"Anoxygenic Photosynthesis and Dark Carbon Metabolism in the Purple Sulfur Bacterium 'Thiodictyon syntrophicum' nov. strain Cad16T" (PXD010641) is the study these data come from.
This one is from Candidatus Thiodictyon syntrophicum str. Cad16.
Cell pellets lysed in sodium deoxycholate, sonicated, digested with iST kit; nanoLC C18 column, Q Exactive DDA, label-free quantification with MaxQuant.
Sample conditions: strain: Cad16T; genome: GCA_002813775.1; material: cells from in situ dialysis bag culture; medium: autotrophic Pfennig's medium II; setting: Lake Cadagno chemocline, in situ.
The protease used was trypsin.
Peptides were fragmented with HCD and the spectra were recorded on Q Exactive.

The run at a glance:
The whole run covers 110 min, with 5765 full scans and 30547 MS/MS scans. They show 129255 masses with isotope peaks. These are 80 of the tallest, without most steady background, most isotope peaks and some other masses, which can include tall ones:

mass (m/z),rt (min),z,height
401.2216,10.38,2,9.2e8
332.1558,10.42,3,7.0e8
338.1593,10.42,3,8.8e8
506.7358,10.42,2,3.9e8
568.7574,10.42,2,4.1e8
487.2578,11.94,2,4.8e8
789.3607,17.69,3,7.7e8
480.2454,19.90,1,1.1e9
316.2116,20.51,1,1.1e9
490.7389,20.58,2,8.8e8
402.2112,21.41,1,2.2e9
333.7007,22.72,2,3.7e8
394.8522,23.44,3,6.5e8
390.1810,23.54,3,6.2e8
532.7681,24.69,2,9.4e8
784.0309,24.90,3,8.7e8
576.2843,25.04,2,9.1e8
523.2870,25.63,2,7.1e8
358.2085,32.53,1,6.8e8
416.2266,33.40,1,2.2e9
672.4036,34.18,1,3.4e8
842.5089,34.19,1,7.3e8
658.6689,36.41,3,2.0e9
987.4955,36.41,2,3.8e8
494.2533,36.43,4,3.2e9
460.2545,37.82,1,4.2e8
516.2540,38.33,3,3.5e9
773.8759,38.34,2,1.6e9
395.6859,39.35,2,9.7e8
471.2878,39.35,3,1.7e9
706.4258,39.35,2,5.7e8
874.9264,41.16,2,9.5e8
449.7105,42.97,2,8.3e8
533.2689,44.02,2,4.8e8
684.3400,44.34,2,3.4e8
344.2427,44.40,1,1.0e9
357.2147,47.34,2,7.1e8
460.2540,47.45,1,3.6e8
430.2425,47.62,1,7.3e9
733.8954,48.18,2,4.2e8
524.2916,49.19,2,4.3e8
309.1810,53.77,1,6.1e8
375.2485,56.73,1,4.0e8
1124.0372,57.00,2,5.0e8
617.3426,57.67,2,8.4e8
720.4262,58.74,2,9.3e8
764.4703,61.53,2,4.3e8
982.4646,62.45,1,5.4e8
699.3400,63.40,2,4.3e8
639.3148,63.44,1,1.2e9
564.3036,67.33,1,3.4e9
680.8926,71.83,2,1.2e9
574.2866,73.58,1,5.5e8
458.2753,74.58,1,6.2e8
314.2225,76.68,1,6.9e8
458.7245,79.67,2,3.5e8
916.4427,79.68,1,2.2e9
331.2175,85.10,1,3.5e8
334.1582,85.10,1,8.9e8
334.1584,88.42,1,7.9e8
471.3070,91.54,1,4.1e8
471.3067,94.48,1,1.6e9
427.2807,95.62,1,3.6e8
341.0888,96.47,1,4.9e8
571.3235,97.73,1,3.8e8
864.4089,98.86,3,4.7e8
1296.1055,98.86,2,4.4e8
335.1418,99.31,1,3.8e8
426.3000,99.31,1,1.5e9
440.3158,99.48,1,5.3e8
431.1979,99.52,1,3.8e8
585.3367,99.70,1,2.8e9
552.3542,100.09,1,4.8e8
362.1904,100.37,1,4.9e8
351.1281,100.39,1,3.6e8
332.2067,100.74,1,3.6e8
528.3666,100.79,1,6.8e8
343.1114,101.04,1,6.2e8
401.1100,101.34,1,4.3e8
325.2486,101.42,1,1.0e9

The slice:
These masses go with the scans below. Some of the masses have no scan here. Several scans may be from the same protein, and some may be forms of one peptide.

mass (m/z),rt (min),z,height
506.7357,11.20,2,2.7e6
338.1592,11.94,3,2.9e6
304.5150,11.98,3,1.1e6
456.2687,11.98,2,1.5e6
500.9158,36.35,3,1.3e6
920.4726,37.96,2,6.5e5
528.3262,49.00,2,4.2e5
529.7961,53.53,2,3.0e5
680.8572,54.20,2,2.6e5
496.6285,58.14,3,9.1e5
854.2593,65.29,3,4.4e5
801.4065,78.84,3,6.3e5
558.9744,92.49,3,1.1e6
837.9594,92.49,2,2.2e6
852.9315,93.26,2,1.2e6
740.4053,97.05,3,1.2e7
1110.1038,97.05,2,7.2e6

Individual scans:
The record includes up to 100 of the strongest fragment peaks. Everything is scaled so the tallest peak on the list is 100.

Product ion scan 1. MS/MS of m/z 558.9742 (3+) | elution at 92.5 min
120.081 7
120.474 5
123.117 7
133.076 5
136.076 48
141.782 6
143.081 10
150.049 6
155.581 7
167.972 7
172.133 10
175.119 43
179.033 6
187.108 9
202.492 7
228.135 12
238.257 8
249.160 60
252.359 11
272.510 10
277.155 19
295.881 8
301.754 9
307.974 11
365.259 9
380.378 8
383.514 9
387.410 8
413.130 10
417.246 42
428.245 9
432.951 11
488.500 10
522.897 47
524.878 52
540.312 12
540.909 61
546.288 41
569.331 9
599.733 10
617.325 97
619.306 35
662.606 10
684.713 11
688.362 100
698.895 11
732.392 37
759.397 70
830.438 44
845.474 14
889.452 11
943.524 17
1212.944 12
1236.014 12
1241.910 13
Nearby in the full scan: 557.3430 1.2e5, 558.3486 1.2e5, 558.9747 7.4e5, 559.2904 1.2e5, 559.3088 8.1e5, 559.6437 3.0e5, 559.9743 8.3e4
Sequence: YLIDAGVLAAAAEIER
Chance of being right: 99%
Competing matches: none
Protein: Uncharacterized protein (THSYN_24200, A0A2K8UDU0, Candidatus Thiodictyon)
Labelled peaks: immonium Y (136.076); internal AA (143.081); y1 (175.119); internal AGV (228.135); a2 (249.160); b2 (277.155); y3 (417.246); y4 (546.288); y5 (617.325); y6 (688.362); b7 (732.392); y7 (759.397); y8 (830.438); b8 (845.474); y9 (943.524)

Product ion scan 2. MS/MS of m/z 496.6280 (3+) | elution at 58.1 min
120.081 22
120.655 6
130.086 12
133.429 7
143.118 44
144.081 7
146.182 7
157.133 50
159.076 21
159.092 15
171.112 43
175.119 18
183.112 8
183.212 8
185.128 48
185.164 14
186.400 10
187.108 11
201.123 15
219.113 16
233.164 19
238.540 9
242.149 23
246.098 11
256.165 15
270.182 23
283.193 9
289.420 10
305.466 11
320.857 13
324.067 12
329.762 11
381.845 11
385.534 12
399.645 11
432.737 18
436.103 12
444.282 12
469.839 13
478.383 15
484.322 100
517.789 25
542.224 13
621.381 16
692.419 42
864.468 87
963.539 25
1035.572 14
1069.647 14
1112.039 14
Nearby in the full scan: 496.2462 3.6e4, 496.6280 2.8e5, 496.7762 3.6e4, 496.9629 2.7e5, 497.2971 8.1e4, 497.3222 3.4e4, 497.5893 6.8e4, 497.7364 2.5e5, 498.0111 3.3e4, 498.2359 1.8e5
Sequence: VGLAIAVGDAHPLVR
Chance of being right: 99%
Competing matches: none
Protein: 3-deoxy-D-manno-octulosonate 8-phosphate phosphatase KdsC (THSYN_02055, A0A2K8U496, Candidatus Thiodictyon)
Labelled peaks: y1 (175.119); internal GLA (242.149); internal AIA (256.165); b3 (270.182); y8^2 (432.737); y4 (484.322); y10^2 (517.789); y5 (621.381); y6 (692.419); y8 (864.468); y9 (963.539)

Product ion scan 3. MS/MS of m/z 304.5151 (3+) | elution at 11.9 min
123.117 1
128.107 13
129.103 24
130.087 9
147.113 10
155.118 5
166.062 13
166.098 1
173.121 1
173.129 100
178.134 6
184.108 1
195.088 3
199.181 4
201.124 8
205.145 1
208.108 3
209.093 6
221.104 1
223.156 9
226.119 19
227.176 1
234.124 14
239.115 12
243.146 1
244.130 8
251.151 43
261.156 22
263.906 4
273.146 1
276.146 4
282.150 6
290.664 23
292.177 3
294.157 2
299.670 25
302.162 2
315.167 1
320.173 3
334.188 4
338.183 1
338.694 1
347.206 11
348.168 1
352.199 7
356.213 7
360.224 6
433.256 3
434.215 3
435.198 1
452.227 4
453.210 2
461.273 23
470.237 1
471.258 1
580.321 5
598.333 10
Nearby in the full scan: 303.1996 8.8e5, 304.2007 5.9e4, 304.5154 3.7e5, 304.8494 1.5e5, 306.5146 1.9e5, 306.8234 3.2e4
Sequence: SILHTVNK
Chance of being right: 99%
Competing matches: none
Protein: Sulfurtransferase TusB (THSYN_22525, A0A2K8UDC9, Candidatus Thiodictyon)
Labelled peaks: y1-H2O (129.103); y1-NH3 (130.087); y1 (147.113); a2 (173.129); internal IL-CO (199.181); b2 (201.124); internal HT-H2O (221.104); internal LH-CO (223.156); internal IL (227.176); internal HT (239.115); y2-H2O (243.146); y2-NH3 (244.130); internal LH (251.151); y2 (261.156); y5-H2O^2 (290.664); y5^2 (299.670); internal TVN (315.167); internal HTV-H2O (320.173); internal LHT-H2O (334.188); internal HTV (338.183); y6-H2O^2 (347.206); internal LHT (352.199); y6^2 (356.213); y3 (360.224); b4-H2O (433.256); internal HTVN (452.227); y4 (461.273); y5-H2O (580.321); y5 (598.333)

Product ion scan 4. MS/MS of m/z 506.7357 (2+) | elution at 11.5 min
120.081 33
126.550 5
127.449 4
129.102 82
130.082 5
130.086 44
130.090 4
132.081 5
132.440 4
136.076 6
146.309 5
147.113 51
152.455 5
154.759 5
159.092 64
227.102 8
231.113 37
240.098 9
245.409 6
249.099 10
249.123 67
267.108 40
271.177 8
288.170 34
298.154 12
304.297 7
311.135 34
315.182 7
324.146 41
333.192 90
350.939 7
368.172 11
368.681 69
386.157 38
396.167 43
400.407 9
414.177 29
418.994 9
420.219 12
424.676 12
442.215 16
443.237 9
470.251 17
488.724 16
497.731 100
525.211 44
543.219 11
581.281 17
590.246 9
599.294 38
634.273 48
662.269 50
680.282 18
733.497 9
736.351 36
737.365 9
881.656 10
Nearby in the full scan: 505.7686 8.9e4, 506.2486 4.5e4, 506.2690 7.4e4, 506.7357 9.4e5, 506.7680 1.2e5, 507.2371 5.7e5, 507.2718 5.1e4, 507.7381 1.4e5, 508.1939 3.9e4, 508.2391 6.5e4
Sequence: EFHEHWK
Chance of being right: 99%
Competing matches: none
Protein: Light-harvesting protein (THSYN_31000, A0A2K8UIG6, Candidatus Thiodictyon)
Labelled peaks: immonium F (120.081); y1-H2O (129.102); y1-NH3 (130.086); y1 (147.113); immonium W (159.092); internal HE-H2O (249.099); a2 (249.123); internal HE (267.108); y2-H2O (315.182); internal HW (324.146); y2 (333.192); y5^2 (368.681); b3-H2O (396.167); b3 (414.177); b6-H2O^2 (424.676); y6^2 (442.215); y3 (470.251); p-H2O^2 (497.731); b4-H2O (525.211); b4 (543.219); y4-H2O (581.281); internal HEHW (590.246); y4 (599.294); b5-H2O (662.269); b5 (680.282); y5 (736.351)

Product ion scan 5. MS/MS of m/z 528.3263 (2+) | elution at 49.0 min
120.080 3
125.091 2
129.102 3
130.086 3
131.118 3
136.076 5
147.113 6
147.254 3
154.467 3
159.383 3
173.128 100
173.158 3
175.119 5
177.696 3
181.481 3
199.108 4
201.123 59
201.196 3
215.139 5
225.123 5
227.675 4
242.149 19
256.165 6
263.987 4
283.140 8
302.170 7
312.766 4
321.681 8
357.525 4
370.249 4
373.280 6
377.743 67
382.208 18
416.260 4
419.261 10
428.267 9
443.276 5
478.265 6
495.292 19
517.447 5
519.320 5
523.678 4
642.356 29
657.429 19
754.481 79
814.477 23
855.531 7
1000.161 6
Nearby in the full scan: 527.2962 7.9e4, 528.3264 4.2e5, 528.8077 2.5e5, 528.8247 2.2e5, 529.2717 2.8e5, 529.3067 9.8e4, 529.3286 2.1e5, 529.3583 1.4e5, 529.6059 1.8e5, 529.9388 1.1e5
Sequence: SLTPGQVLIK
Chance of being right: 99%
Competing matches: none
Protein: Signal recognition particle protein (ffh, A0A2K8UA32, Candidatus Thiodictyon)
Labelled peaks: y1-H2O (129.102); y1-NH3 (130.086); y1 (147.113); a2 (173.128); internal TP (199.108); b2 (201.123); internal LT (215.139); internal PGQ (283.140); b3 (302.170); y3 (373.280); y7^2 (377.743); internal PGQV (382.208); y8-H2O^2 (419.261); y8^2 (428.267); internal PGQVL (495.292); p-H2O^2 (519.320); y6 (657.429); y7 (754.481); y8 (855.531)

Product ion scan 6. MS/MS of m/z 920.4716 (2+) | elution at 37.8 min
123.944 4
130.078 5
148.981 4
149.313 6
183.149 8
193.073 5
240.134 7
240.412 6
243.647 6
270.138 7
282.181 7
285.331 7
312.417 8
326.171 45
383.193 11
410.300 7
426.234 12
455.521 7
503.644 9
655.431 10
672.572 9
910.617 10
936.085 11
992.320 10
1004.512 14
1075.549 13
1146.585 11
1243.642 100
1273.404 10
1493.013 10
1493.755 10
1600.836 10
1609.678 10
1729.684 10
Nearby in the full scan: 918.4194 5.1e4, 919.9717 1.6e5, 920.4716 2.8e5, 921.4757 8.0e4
Sequence: AAPLDGAPAAGATTATQAQR with an M+1 precursor
Chance of being right: 90%
Competing matches: none
Protein: Uncharacterized protein (THSYN_24200, A0A2K8UDU0, Candidatus Thiodictyon)
Labelled peaks: b3 (240.134); internal APL (282.181); internal PLD (326.171); internal PLDG (383.193); y10 (1004.512); y11 (1075.549); y12 (1146.585); y13 (1243.642)

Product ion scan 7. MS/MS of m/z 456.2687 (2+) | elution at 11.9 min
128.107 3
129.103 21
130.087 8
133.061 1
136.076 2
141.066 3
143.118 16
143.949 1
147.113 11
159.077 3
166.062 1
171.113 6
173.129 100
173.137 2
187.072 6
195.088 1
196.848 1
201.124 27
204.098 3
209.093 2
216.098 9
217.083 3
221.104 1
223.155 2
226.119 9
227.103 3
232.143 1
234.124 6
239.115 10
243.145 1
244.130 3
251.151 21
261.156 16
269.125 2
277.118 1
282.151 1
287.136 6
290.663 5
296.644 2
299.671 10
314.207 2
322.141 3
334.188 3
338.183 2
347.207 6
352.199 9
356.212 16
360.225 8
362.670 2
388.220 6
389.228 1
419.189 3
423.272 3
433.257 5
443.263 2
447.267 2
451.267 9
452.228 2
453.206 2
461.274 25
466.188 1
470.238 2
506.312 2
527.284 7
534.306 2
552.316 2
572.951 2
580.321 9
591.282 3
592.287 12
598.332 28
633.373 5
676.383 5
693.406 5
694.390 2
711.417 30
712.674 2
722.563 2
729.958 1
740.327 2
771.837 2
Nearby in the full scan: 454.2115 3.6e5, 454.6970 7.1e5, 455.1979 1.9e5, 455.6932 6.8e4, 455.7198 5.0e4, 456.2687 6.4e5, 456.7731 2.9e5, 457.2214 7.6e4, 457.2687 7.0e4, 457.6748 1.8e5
The same neutral mass as scan 3, at another charge and at about the same time. The peaks in common include that scan's b2, y1, y2, y3, y4, y5, y5^2 and y6^2.
Sequence: SILHTVNK
Chance of being right: 99%
Competing matches: none
Protein: Sulfurtransferase TusB (THSYN_22525, A0A2K8UDC9, Candidatus Thiodictyon)
Labelled peaks: y1-H2O (129.103); y1-NH3 (130.087); y1 (147.113); a2 (173.129); b2 (201.124); internal HT-H2O (221.104); internal LH-CO (223.155); internal HT (239.115); y2-H2O (243.145); y2-NH3 (244.130); internal LH (251.151); y2 (261.156); y5-H2O^2 (290.663); y5^2 (299.671); b3 (314.207); internal LHT-H2O (334.188); internal HTV (338.183); y6-H2O^2 (347.207); internal LHT (352.199); y6^2 (356.212); y3 (360.225); a4 (423.272); b4-H2O (433.257); y4-H2O (443.263); p-H2O^2 (447.267); b4 (451.267); internal HTVN (452.228); y4 (461.274); b5-H2O (534.306); b5 (552.316); y5-H2O (580.321); y5 (598.332); b6-H2O (633.373); y6-H2O (693.406); y6-NH3 (694.390); y6 (711.417)

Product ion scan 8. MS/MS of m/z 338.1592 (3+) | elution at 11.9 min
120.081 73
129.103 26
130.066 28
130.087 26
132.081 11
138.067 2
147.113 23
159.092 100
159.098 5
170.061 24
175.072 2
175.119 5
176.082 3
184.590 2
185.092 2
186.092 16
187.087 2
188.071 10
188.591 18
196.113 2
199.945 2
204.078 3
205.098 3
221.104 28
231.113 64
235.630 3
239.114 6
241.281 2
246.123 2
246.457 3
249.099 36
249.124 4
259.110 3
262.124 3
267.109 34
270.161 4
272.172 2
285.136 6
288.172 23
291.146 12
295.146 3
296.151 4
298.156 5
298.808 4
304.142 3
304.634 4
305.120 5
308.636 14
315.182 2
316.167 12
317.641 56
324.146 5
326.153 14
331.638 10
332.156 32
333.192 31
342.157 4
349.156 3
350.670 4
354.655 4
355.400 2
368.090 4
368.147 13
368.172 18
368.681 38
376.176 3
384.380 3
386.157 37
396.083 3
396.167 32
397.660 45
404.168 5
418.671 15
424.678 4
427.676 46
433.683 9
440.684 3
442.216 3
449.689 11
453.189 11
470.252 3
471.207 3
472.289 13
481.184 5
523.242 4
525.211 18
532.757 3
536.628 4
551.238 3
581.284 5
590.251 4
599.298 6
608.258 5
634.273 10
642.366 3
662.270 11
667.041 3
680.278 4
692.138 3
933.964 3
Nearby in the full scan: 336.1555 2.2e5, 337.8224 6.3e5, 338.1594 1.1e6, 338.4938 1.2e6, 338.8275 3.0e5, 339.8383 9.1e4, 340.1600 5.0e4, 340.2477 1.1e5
Same neutral mass as scan 4, in a different charge state and at about the same time. Recurring here: that scan's b5, y1, y2, y3, y4, y5^2 and y6^2.
Sequence: EFHEHWK
Chance of being right: 99%
Competing matches: none
Protein: Light-harvesting protein (THSYN_31000, A0A2K8UIG6, Candidatus Thiodictyon)
Labelled peaks: immonium F (120.081); y1-H2O (129.103); y1-NH3 (130.087); y1 (147.113); immonium W (159.092); y3^2 (235.630); y5^3 (246.123); a2 (249.124); b2-H2O (259.110); y4-H2O^2 (291.146); y6^3 (295.146); y2-H2O (315.182); y2-NH3 (316.167); b5-H2O^2 (331.638); p-H2O^3 (332.156); y2 (333.192); y5^2 (368.681); internal HEH-H2O (386.157); b3-H2O (396.167); internal HEH (404.168); b6-H2O^2 (424.678); b6^2 (433.683); y6^2 (442.216); internal EHW (453.189); y3 (470.252); b4-H2O (525.211); internal FHEH (551.238); y4-H2O (581.284); internal HEHW (590.251); y4 (599.298); b5-H2O (662.270); b5 (680.278)

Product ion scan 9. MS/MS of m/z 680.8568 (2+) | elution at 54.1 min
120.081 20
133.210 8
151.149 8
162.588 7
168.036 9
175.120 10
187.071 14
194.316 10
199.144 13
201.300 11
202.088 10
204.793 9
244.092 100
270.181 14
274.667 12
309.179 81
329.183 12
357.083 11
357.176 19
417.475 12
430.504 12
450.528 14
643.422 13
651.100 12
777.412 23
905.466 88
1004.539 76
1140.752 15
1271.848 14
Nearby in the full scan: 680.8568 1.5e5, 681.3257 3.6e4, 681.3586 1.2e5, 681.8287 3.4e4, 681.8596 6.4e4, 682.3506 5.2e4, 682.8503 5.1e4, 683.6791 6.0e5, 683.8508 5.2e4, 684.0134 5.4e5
Sequence: DAGLVQTTSEALR
Chance of being right: 99%
Competing matches: none
Protein: Tyrosine--tRNA ligase (tyrS, A0A2K8U557, Candidatus Thiodictyon)
Labelled peaks: y1 (175.120); b2 (187.071); b3 (244.092); internal GLV (270.181); a4 (329.183); b4 (357.176); y7 (777.412); y8 (905.466); y9 (1004.539)

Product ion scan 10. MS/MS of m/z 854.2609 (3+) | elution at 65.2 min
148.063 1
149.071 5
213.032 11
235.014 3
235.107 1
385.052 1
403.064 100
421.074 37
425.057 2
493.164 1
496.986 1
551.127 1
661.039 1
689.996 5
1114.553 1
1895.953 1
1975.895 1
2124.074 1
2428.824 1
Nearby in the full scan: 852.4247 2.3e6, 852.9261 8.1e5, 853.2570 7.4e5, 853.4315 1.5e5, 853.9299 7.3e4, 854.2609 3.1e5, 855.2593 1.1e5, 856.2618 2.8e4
Sequence: unassigned

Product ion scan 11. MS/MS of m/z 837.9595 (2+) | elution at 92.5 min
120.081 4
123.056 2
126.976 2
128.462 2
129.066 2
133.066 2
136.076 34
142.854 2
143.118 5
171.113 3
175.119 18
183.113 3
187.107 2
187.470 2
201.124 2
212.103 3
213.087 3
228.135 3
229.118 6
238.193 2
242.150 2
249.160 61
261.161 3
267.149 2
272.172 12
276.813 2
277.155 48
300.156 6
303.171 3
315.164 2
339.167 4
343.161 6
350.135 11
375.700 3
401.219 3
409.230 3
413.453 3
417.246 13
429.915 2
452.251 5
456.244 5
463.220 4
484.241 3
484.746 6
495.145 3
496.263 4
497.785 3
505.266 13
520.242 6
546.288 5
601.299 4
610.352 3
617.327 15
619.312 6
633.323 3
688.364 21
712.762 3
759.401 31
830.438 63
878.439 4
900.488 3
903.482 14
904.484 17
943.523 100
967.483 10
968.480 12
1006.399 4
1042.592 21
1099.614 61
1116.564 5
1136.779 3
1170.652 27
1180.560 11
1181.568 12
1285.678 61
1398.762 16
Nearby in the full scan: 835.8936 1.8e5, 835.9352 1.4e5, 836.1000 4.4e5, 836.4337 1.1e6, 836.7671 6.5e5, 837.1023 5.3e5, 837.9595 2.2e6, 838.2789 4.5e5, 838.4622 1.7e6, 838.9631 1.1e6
The same neutral mass as scan 1, in a different charge state and at about the same time. Recurring here: scan 1's y1, y3, y4, y5, y6, y7, y8 and y9.
Sequence: YLIDAGVLAAAAEIER
Chance of being right: 99%
Competing matches: none
Protein: Uncharacterized protein (THSYN_24200, A0A2K8UDU0, Candidatus Thiodictyon)
Labelled peaks: internal AG (129.066); immonium Y (136.076); y1 (175.119); internal ID-CO (201.124); internal AGV (228.135); internal ID (229.118); a2 (249.160); b2 (277.155); internal IDA (300.156); internal DAGV (343.161); y3 (417.246); b4 (505.266); y4 (546.288); y5 (617.327); b6 (633.323); y6 (688.364); y7 (759.401); y8 (830.438); y9 (943.523); y10 (1042.592); y11 (1099.614); y12 (1170.652); y13 (1285.678); y14 (1398.762)

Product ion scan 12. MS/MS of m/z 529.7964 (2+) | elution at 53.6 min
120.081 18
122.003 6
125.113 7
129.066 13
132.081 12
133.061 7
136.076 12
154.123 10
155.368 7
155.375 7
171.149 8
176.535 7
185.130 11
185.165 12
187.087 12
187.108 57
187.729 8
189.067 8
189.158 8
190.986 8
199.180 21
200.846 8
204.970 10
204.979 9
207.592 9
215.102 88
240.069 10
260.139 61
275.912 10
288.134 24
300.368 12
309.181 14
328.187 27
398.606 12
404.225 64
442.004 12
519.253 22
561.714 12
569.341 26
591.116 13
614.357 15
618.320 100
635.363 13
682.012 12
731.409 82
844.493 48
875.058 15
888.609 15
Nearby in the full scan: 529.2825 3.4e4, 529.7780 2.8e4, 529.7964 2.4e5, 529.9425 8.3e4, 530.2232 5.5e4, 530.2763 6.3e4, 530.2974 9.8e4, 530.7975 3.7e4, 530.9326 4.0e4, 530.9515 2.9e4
Sequence: DVLIVDTAGR
Chance of being right: 99%
Competing matches: none
Protein: Signal recognition particle protein (ffh, A0A2K8UA32, Candidatus Thiodictyon)
Labelled peaks: internal AG (129.066); a2 (187.108); b2 (215.102); b3 (328.187); y4 (404.225); y5 (519.253); y6 (618.320); y7 (731.409); y8 (844.493)

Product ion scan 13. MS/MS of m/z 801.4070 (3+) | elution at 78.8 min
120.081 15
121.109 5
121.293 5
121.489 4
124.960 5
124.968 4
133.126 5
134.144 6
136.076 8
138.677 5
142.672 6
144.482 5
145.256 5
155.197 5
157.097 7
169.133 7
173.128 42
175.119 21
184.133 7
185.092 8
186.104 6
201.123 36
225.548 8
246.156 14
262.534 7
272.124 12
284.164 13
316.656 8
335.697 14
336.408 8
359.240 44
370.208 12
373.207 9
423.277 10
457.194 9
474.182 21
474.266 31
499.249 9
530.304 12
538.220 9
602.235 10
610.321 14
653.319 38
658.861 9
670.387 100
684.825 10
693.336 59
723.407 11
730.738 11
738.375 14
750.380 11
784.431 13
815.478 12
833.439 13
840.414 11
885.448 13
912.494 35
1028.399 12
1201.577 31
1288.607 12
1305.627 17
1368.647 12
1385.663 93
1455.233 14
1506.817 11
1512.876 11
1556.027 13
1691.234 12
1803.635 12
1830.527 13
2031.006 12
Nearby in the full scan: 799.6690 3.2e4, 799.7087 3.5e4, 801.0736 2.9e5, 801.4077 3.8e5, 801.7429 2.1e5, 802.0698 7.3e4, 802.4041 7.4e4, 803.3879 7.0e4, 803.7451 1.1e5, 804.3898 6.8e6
Sequence: TVAAEVGAGFIPSSSDQNPVDIAR with an M+1 precursor
Chance of being right: 90%
Competing matches: none
Protein: Signal recognition particle protein (ffh, A0A2K8UA32, Candidatus Thiodictyon)
Labelled peaks: immonium F (120.081); internal VG (157.097); a2 (173.128); y1 (175.119); internal PS (185.092); b2 (201.123); y2 (246.156); internal AAE (272.124); y6^2 (335.697); y3 (359.240); internal PSSSD (474.182); y4 (474.266); b7-H2O (610.321); y6 (670.387); y13-NH3^2 (684.825); y13^2 (693.336); b9-H2O (738.375); y7 (784.431); b10-H2O (885.448); y8 (912.494); y11 (1201.577); y12 (1288.607); y13-NH3 (1368.647); y13 (1385.663)

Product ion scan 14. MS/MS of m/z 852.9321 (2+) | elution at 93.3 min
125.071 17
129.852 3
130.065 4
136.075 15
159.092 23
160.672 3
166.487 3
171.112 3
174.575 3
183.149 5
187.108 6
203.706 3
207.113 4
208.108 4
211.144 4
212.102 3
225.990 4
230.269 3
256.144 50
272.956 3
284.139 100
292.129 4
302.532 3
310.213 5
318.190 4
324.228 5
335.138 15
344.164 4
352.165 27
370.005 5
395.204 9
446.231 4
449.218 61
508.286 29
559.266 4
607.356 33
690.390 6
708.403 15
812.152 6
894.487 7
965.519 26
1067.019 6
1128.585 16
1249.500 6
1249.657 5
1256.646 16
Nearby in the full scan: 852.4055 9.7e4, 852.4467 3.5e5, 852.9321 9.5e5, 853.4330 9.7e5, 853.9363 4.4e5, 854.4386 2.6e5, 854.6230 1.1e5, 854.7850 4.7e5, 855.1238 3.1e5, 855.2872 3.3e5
Sequence: SAVHLVTWAYQPWF
Chance of being right: 99%
Competing matches: none
Protein: Light-harvesting protein (THSYN_31000, A0A2K8UIG6, Candidatus Thiodictyon)
Labelled peaks: immonium Y (136.075); immonium W (159.092); internal AV (171.112); internal PW-CO (256.144); internal PW (284.139); internal YQ (292.129); y2 (352.165); b4 (395.204); y3 (449.218); b5 (508.286); y4-H2O (559.266); b6 (607.356); b7-H2O (690.390); b7 (708.403); b8 (894.487); b9 (965.519); b10 (1128.585); b11 (1256.646)

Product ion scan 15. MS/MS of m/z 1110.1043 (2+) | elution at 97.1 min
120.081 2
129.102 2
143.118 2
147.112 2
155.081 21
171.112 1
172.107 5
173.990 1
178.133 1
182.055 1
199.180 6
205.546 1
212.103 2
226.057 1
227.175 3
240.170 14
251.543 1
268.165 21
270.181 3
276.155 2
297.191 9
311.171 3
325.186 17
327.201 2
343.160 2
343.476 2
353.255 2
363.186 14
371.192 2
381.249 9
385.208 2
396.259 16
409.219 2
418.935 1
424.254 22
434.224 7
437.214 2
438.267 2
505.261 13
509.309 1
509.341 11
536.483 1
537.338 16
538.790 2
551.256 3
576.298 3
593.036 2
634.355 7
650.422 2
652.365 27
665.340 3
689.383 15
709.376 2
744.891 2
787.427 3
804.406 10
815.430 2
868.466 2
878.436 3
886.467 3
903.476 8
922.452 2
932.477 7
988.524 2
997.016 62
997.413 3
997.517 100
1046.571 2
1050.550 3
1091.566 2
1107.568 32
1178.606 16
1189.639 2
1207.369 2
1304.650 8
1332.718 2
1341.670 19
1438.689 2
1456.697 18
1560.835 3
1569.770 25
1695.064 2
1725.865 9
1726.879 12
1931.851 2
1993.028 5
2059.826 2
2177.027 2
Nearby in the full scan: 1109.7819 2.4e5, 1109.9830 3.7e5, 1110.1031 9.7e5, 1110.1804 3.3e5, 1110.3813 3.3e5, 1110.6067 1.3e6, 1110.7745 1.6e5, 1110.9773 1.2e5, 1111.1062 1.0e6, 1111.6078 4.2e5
Sequence: LIPGIGVLDYAGFVDLAAASEK
Chance of being right: 99%
Competing matches: none
Protein: Sulfurtransferase TusB (THSYN_22525, A0A2K8UDC9, Candidatus Thiodictyon)
Labelled peaks: immonium F (120.081); y1-H2O (129.102); internal GI-CO (143.118); y1 (147.112); internal PG (155.081); internal GI (171.112); a2 (199.180); b2 (227.175); internal IPG (268.165); internal IGV (270.181); y2 (276.155); internal PGIG (325.186); internal GIGV (327.201); a4 (353.255); y3 (363.186); internal DLAA (371.192); b4 (381.249); internal GVLD (385.208); internal PGIGV (424.254); y4 (434.224); y5 (505.261); internal PGIGVL (537.338); y6 (576.298); b7 (650.422); y7 (689.383); y8 (804.406); y9 (903.476); y20^2 (997.016); y20^2+i (997.517); y10 (1050.550); y11 (1107.568); y12 (1178.606); y13 (1341.670); y14-H2O (1438.689); y14 (1456.697); y15 (1569.770); y17 (1725.865); y17+i (1726.879); y20 (1993.028)

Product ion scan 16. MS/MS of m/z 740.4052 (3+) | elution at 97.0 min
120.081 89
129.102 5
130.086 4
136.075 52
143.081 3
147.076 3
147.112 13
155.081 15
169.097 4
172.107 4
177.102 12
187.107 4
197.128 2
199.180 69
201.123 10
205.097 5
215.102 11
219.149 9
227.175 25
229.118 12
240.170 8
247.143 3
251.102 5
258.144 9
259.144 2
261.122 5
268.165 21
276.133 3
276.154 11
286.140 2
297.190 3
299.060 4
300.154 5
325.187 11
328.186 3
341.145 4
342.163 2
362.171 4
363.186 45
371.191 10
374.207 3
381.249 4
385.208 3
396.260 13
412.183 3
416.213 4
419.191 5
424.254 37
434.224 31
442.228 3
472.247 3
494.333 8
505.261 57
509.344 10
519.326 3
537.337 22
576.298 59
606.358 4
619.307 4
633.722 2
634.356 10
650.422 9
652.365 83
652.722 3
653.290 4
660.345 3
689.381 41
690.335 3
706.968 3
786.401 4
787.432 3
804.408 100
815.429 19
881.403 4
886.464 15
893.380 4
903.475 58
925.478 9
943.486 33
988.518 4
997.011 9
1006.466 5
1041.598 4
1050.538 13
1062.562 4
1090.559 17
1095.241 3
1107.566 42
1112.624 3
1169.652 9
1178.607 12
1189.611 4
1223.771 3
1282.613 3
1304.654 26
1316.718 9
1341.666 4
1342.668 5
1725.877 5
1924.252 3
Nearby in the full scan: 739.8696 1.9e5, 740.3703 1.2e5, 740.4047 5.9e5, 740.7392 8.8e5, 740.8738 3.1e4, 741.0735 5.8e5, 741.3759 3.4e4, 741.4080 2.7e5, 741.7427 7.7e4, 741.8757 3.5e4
The same neutral mass as scan 15, in a different charge state and at about the same time. Recurring here: that scan's y8, y9, y10, y11, y12, y13, y17 and y20^2.
Sequence: LIPGIGVLDYAGFVDLAAASEK
Chance of being right: 99%
Competing matches: none
Protein: Sulfurtransferase TusB (THSYN_22525, A0A2K8UDC9, Candidatus Thiodictyon)
Labelled peaks: immonium F (120.081); y1-H2O (129.102); y1-NH3 (130.086); immonium Y (136.075); internal AA (143.081); y1 (147.112); internal PG (155.081); internal GF-CO (177.102); internal VD-CO (187.107); a2 (199.180); internal LD-CO (201.123); internal GF (205.097); internal VD (215.102); internal FV-CO (219.149); b2 (227.175); internal LD (229.118); internal FV (247.143); y2-H2O (258.144); internal IPG (268.165); internal AGF (276.133); y2 (276.154); internal DLA (300.154); internal PGIG (325.187); internal VLD (328.186); internal FVD (362.171); y3 (363.186); internal DLAA (371.191); b4 (381.249); internal GVLD (385.208); y4-H2O (416.213); internal GFVD (419.191); internal PGIGV (424.254); y4 (434.224); b5 (494.333); y5 (505.261); internal PGIGVL (537.337); y6 (576.298); b7 (650.422); y7 (689.381); y8-H2O (786.401); y8 (804.408); y9 (903.475); y20^2 (997.011); b10 (1041.598); y10 (1050.538); y11 (1107.566); b11 (1112.624); b12 (1169.652); y12 (1178.607); b13 (1316.718); y13 (1341.666); y13+i (1342.668); y17 (1725.877)

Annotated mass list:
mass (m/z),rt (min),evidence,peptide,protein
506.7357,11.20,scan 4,EFHEHWK,Light-harvesting protein (A0A2K8UIG6)
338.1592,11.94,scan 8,EFHEHWK,Light-harvesting protein (A0A2K8UIG6)
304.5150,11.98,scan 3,SILHTVNK,Sulfurtransferase TusB (A0A2K8UDC9)
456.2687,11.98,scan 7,SILHTVNK,Sulfurtransferase TusB (A0A2K8UDC9)
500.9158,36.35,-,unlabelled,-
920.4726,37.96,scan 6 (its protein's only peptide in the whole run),AAPLDGAPAAGATTATQAQR with an M+1 precursor,Uncharacterized protein (A0A2K8UDU0) (rests on one peptide)
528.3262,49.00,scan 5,SLTPGQVLIK,ffh
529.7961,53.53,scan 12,DVLIVDTAGR,ffh
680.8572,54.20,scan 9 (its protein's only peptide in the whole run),DAGLVQTTSEALR,tyrS (rests on one peptide)
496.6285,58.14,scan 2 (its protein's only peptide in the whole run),VGLAIAVGDAHPLVR,3-deoxy-D-manno-octulosonate 8-phosphate phosphatase KdsC (A0A2K8U496) (rests on one peptide)
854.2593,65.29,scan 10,unlabelled,-
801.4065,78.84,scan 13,TVAAEVGAGFIPSSSDQNPVDIAR with an M+1 precursor,ffh
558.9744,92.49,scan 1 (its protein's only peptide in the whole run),YLIDAGVLAAAAEIER,Uncharacterized protein (A0A2K8UDU0) (rests on one peptide)
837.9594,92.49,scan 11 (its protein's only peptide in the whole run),YLIDAGVLAAAAEIER,Uncharacterized protein (A0A2K8UDU0) (rests on one peptide)
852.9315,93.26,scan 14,SAVHLVTWAYQPWF,Light-harvesting protein (A0A2K8UIG6)
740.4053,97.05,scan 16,LIPGIGVLDYAGFVDLAAASEK,Sulfurtransferase TusB (A0A2K8UDC9)
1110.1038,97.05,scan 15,LIPGIGVLDYAGFVDLAAASEK,Sulfurtransferase TusB (A0A2K8UDC9)

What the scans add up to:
- Scans 1, 6 and 11: 2 peptides of Uncharacterized protein (THSYN_24200, A0A2K8UDU0, Candidatus Thiodictyon). These scans cover residues 121-136 and 140-159 of its 239 residues.
- Scans 3, 7, 15 and 16: 2 peptides of Sulfurtransferase TusB (THSYN_22525, A0A2K8UDC9, Candidatus Thiodictyon). These scans cover residues 2-9 and 76-97 of its 102 residues.
- Scans 4, 8 and 14: 2 peptides of Light-harvesting protein (THSYN_31000, A0A2K8UIG6, Candidatus Thiodictyon). These scans cover residues 16-22 and 33-46 of its 46 residues.
- Scans 5, 12 and 13: 3 peptides of Signal recognition particle protein (ffh, A0A2K8UA32, Candidatus Thiodictyon). These scans cover residues 67-76, 150-173 and 185-194 of its 466 residues.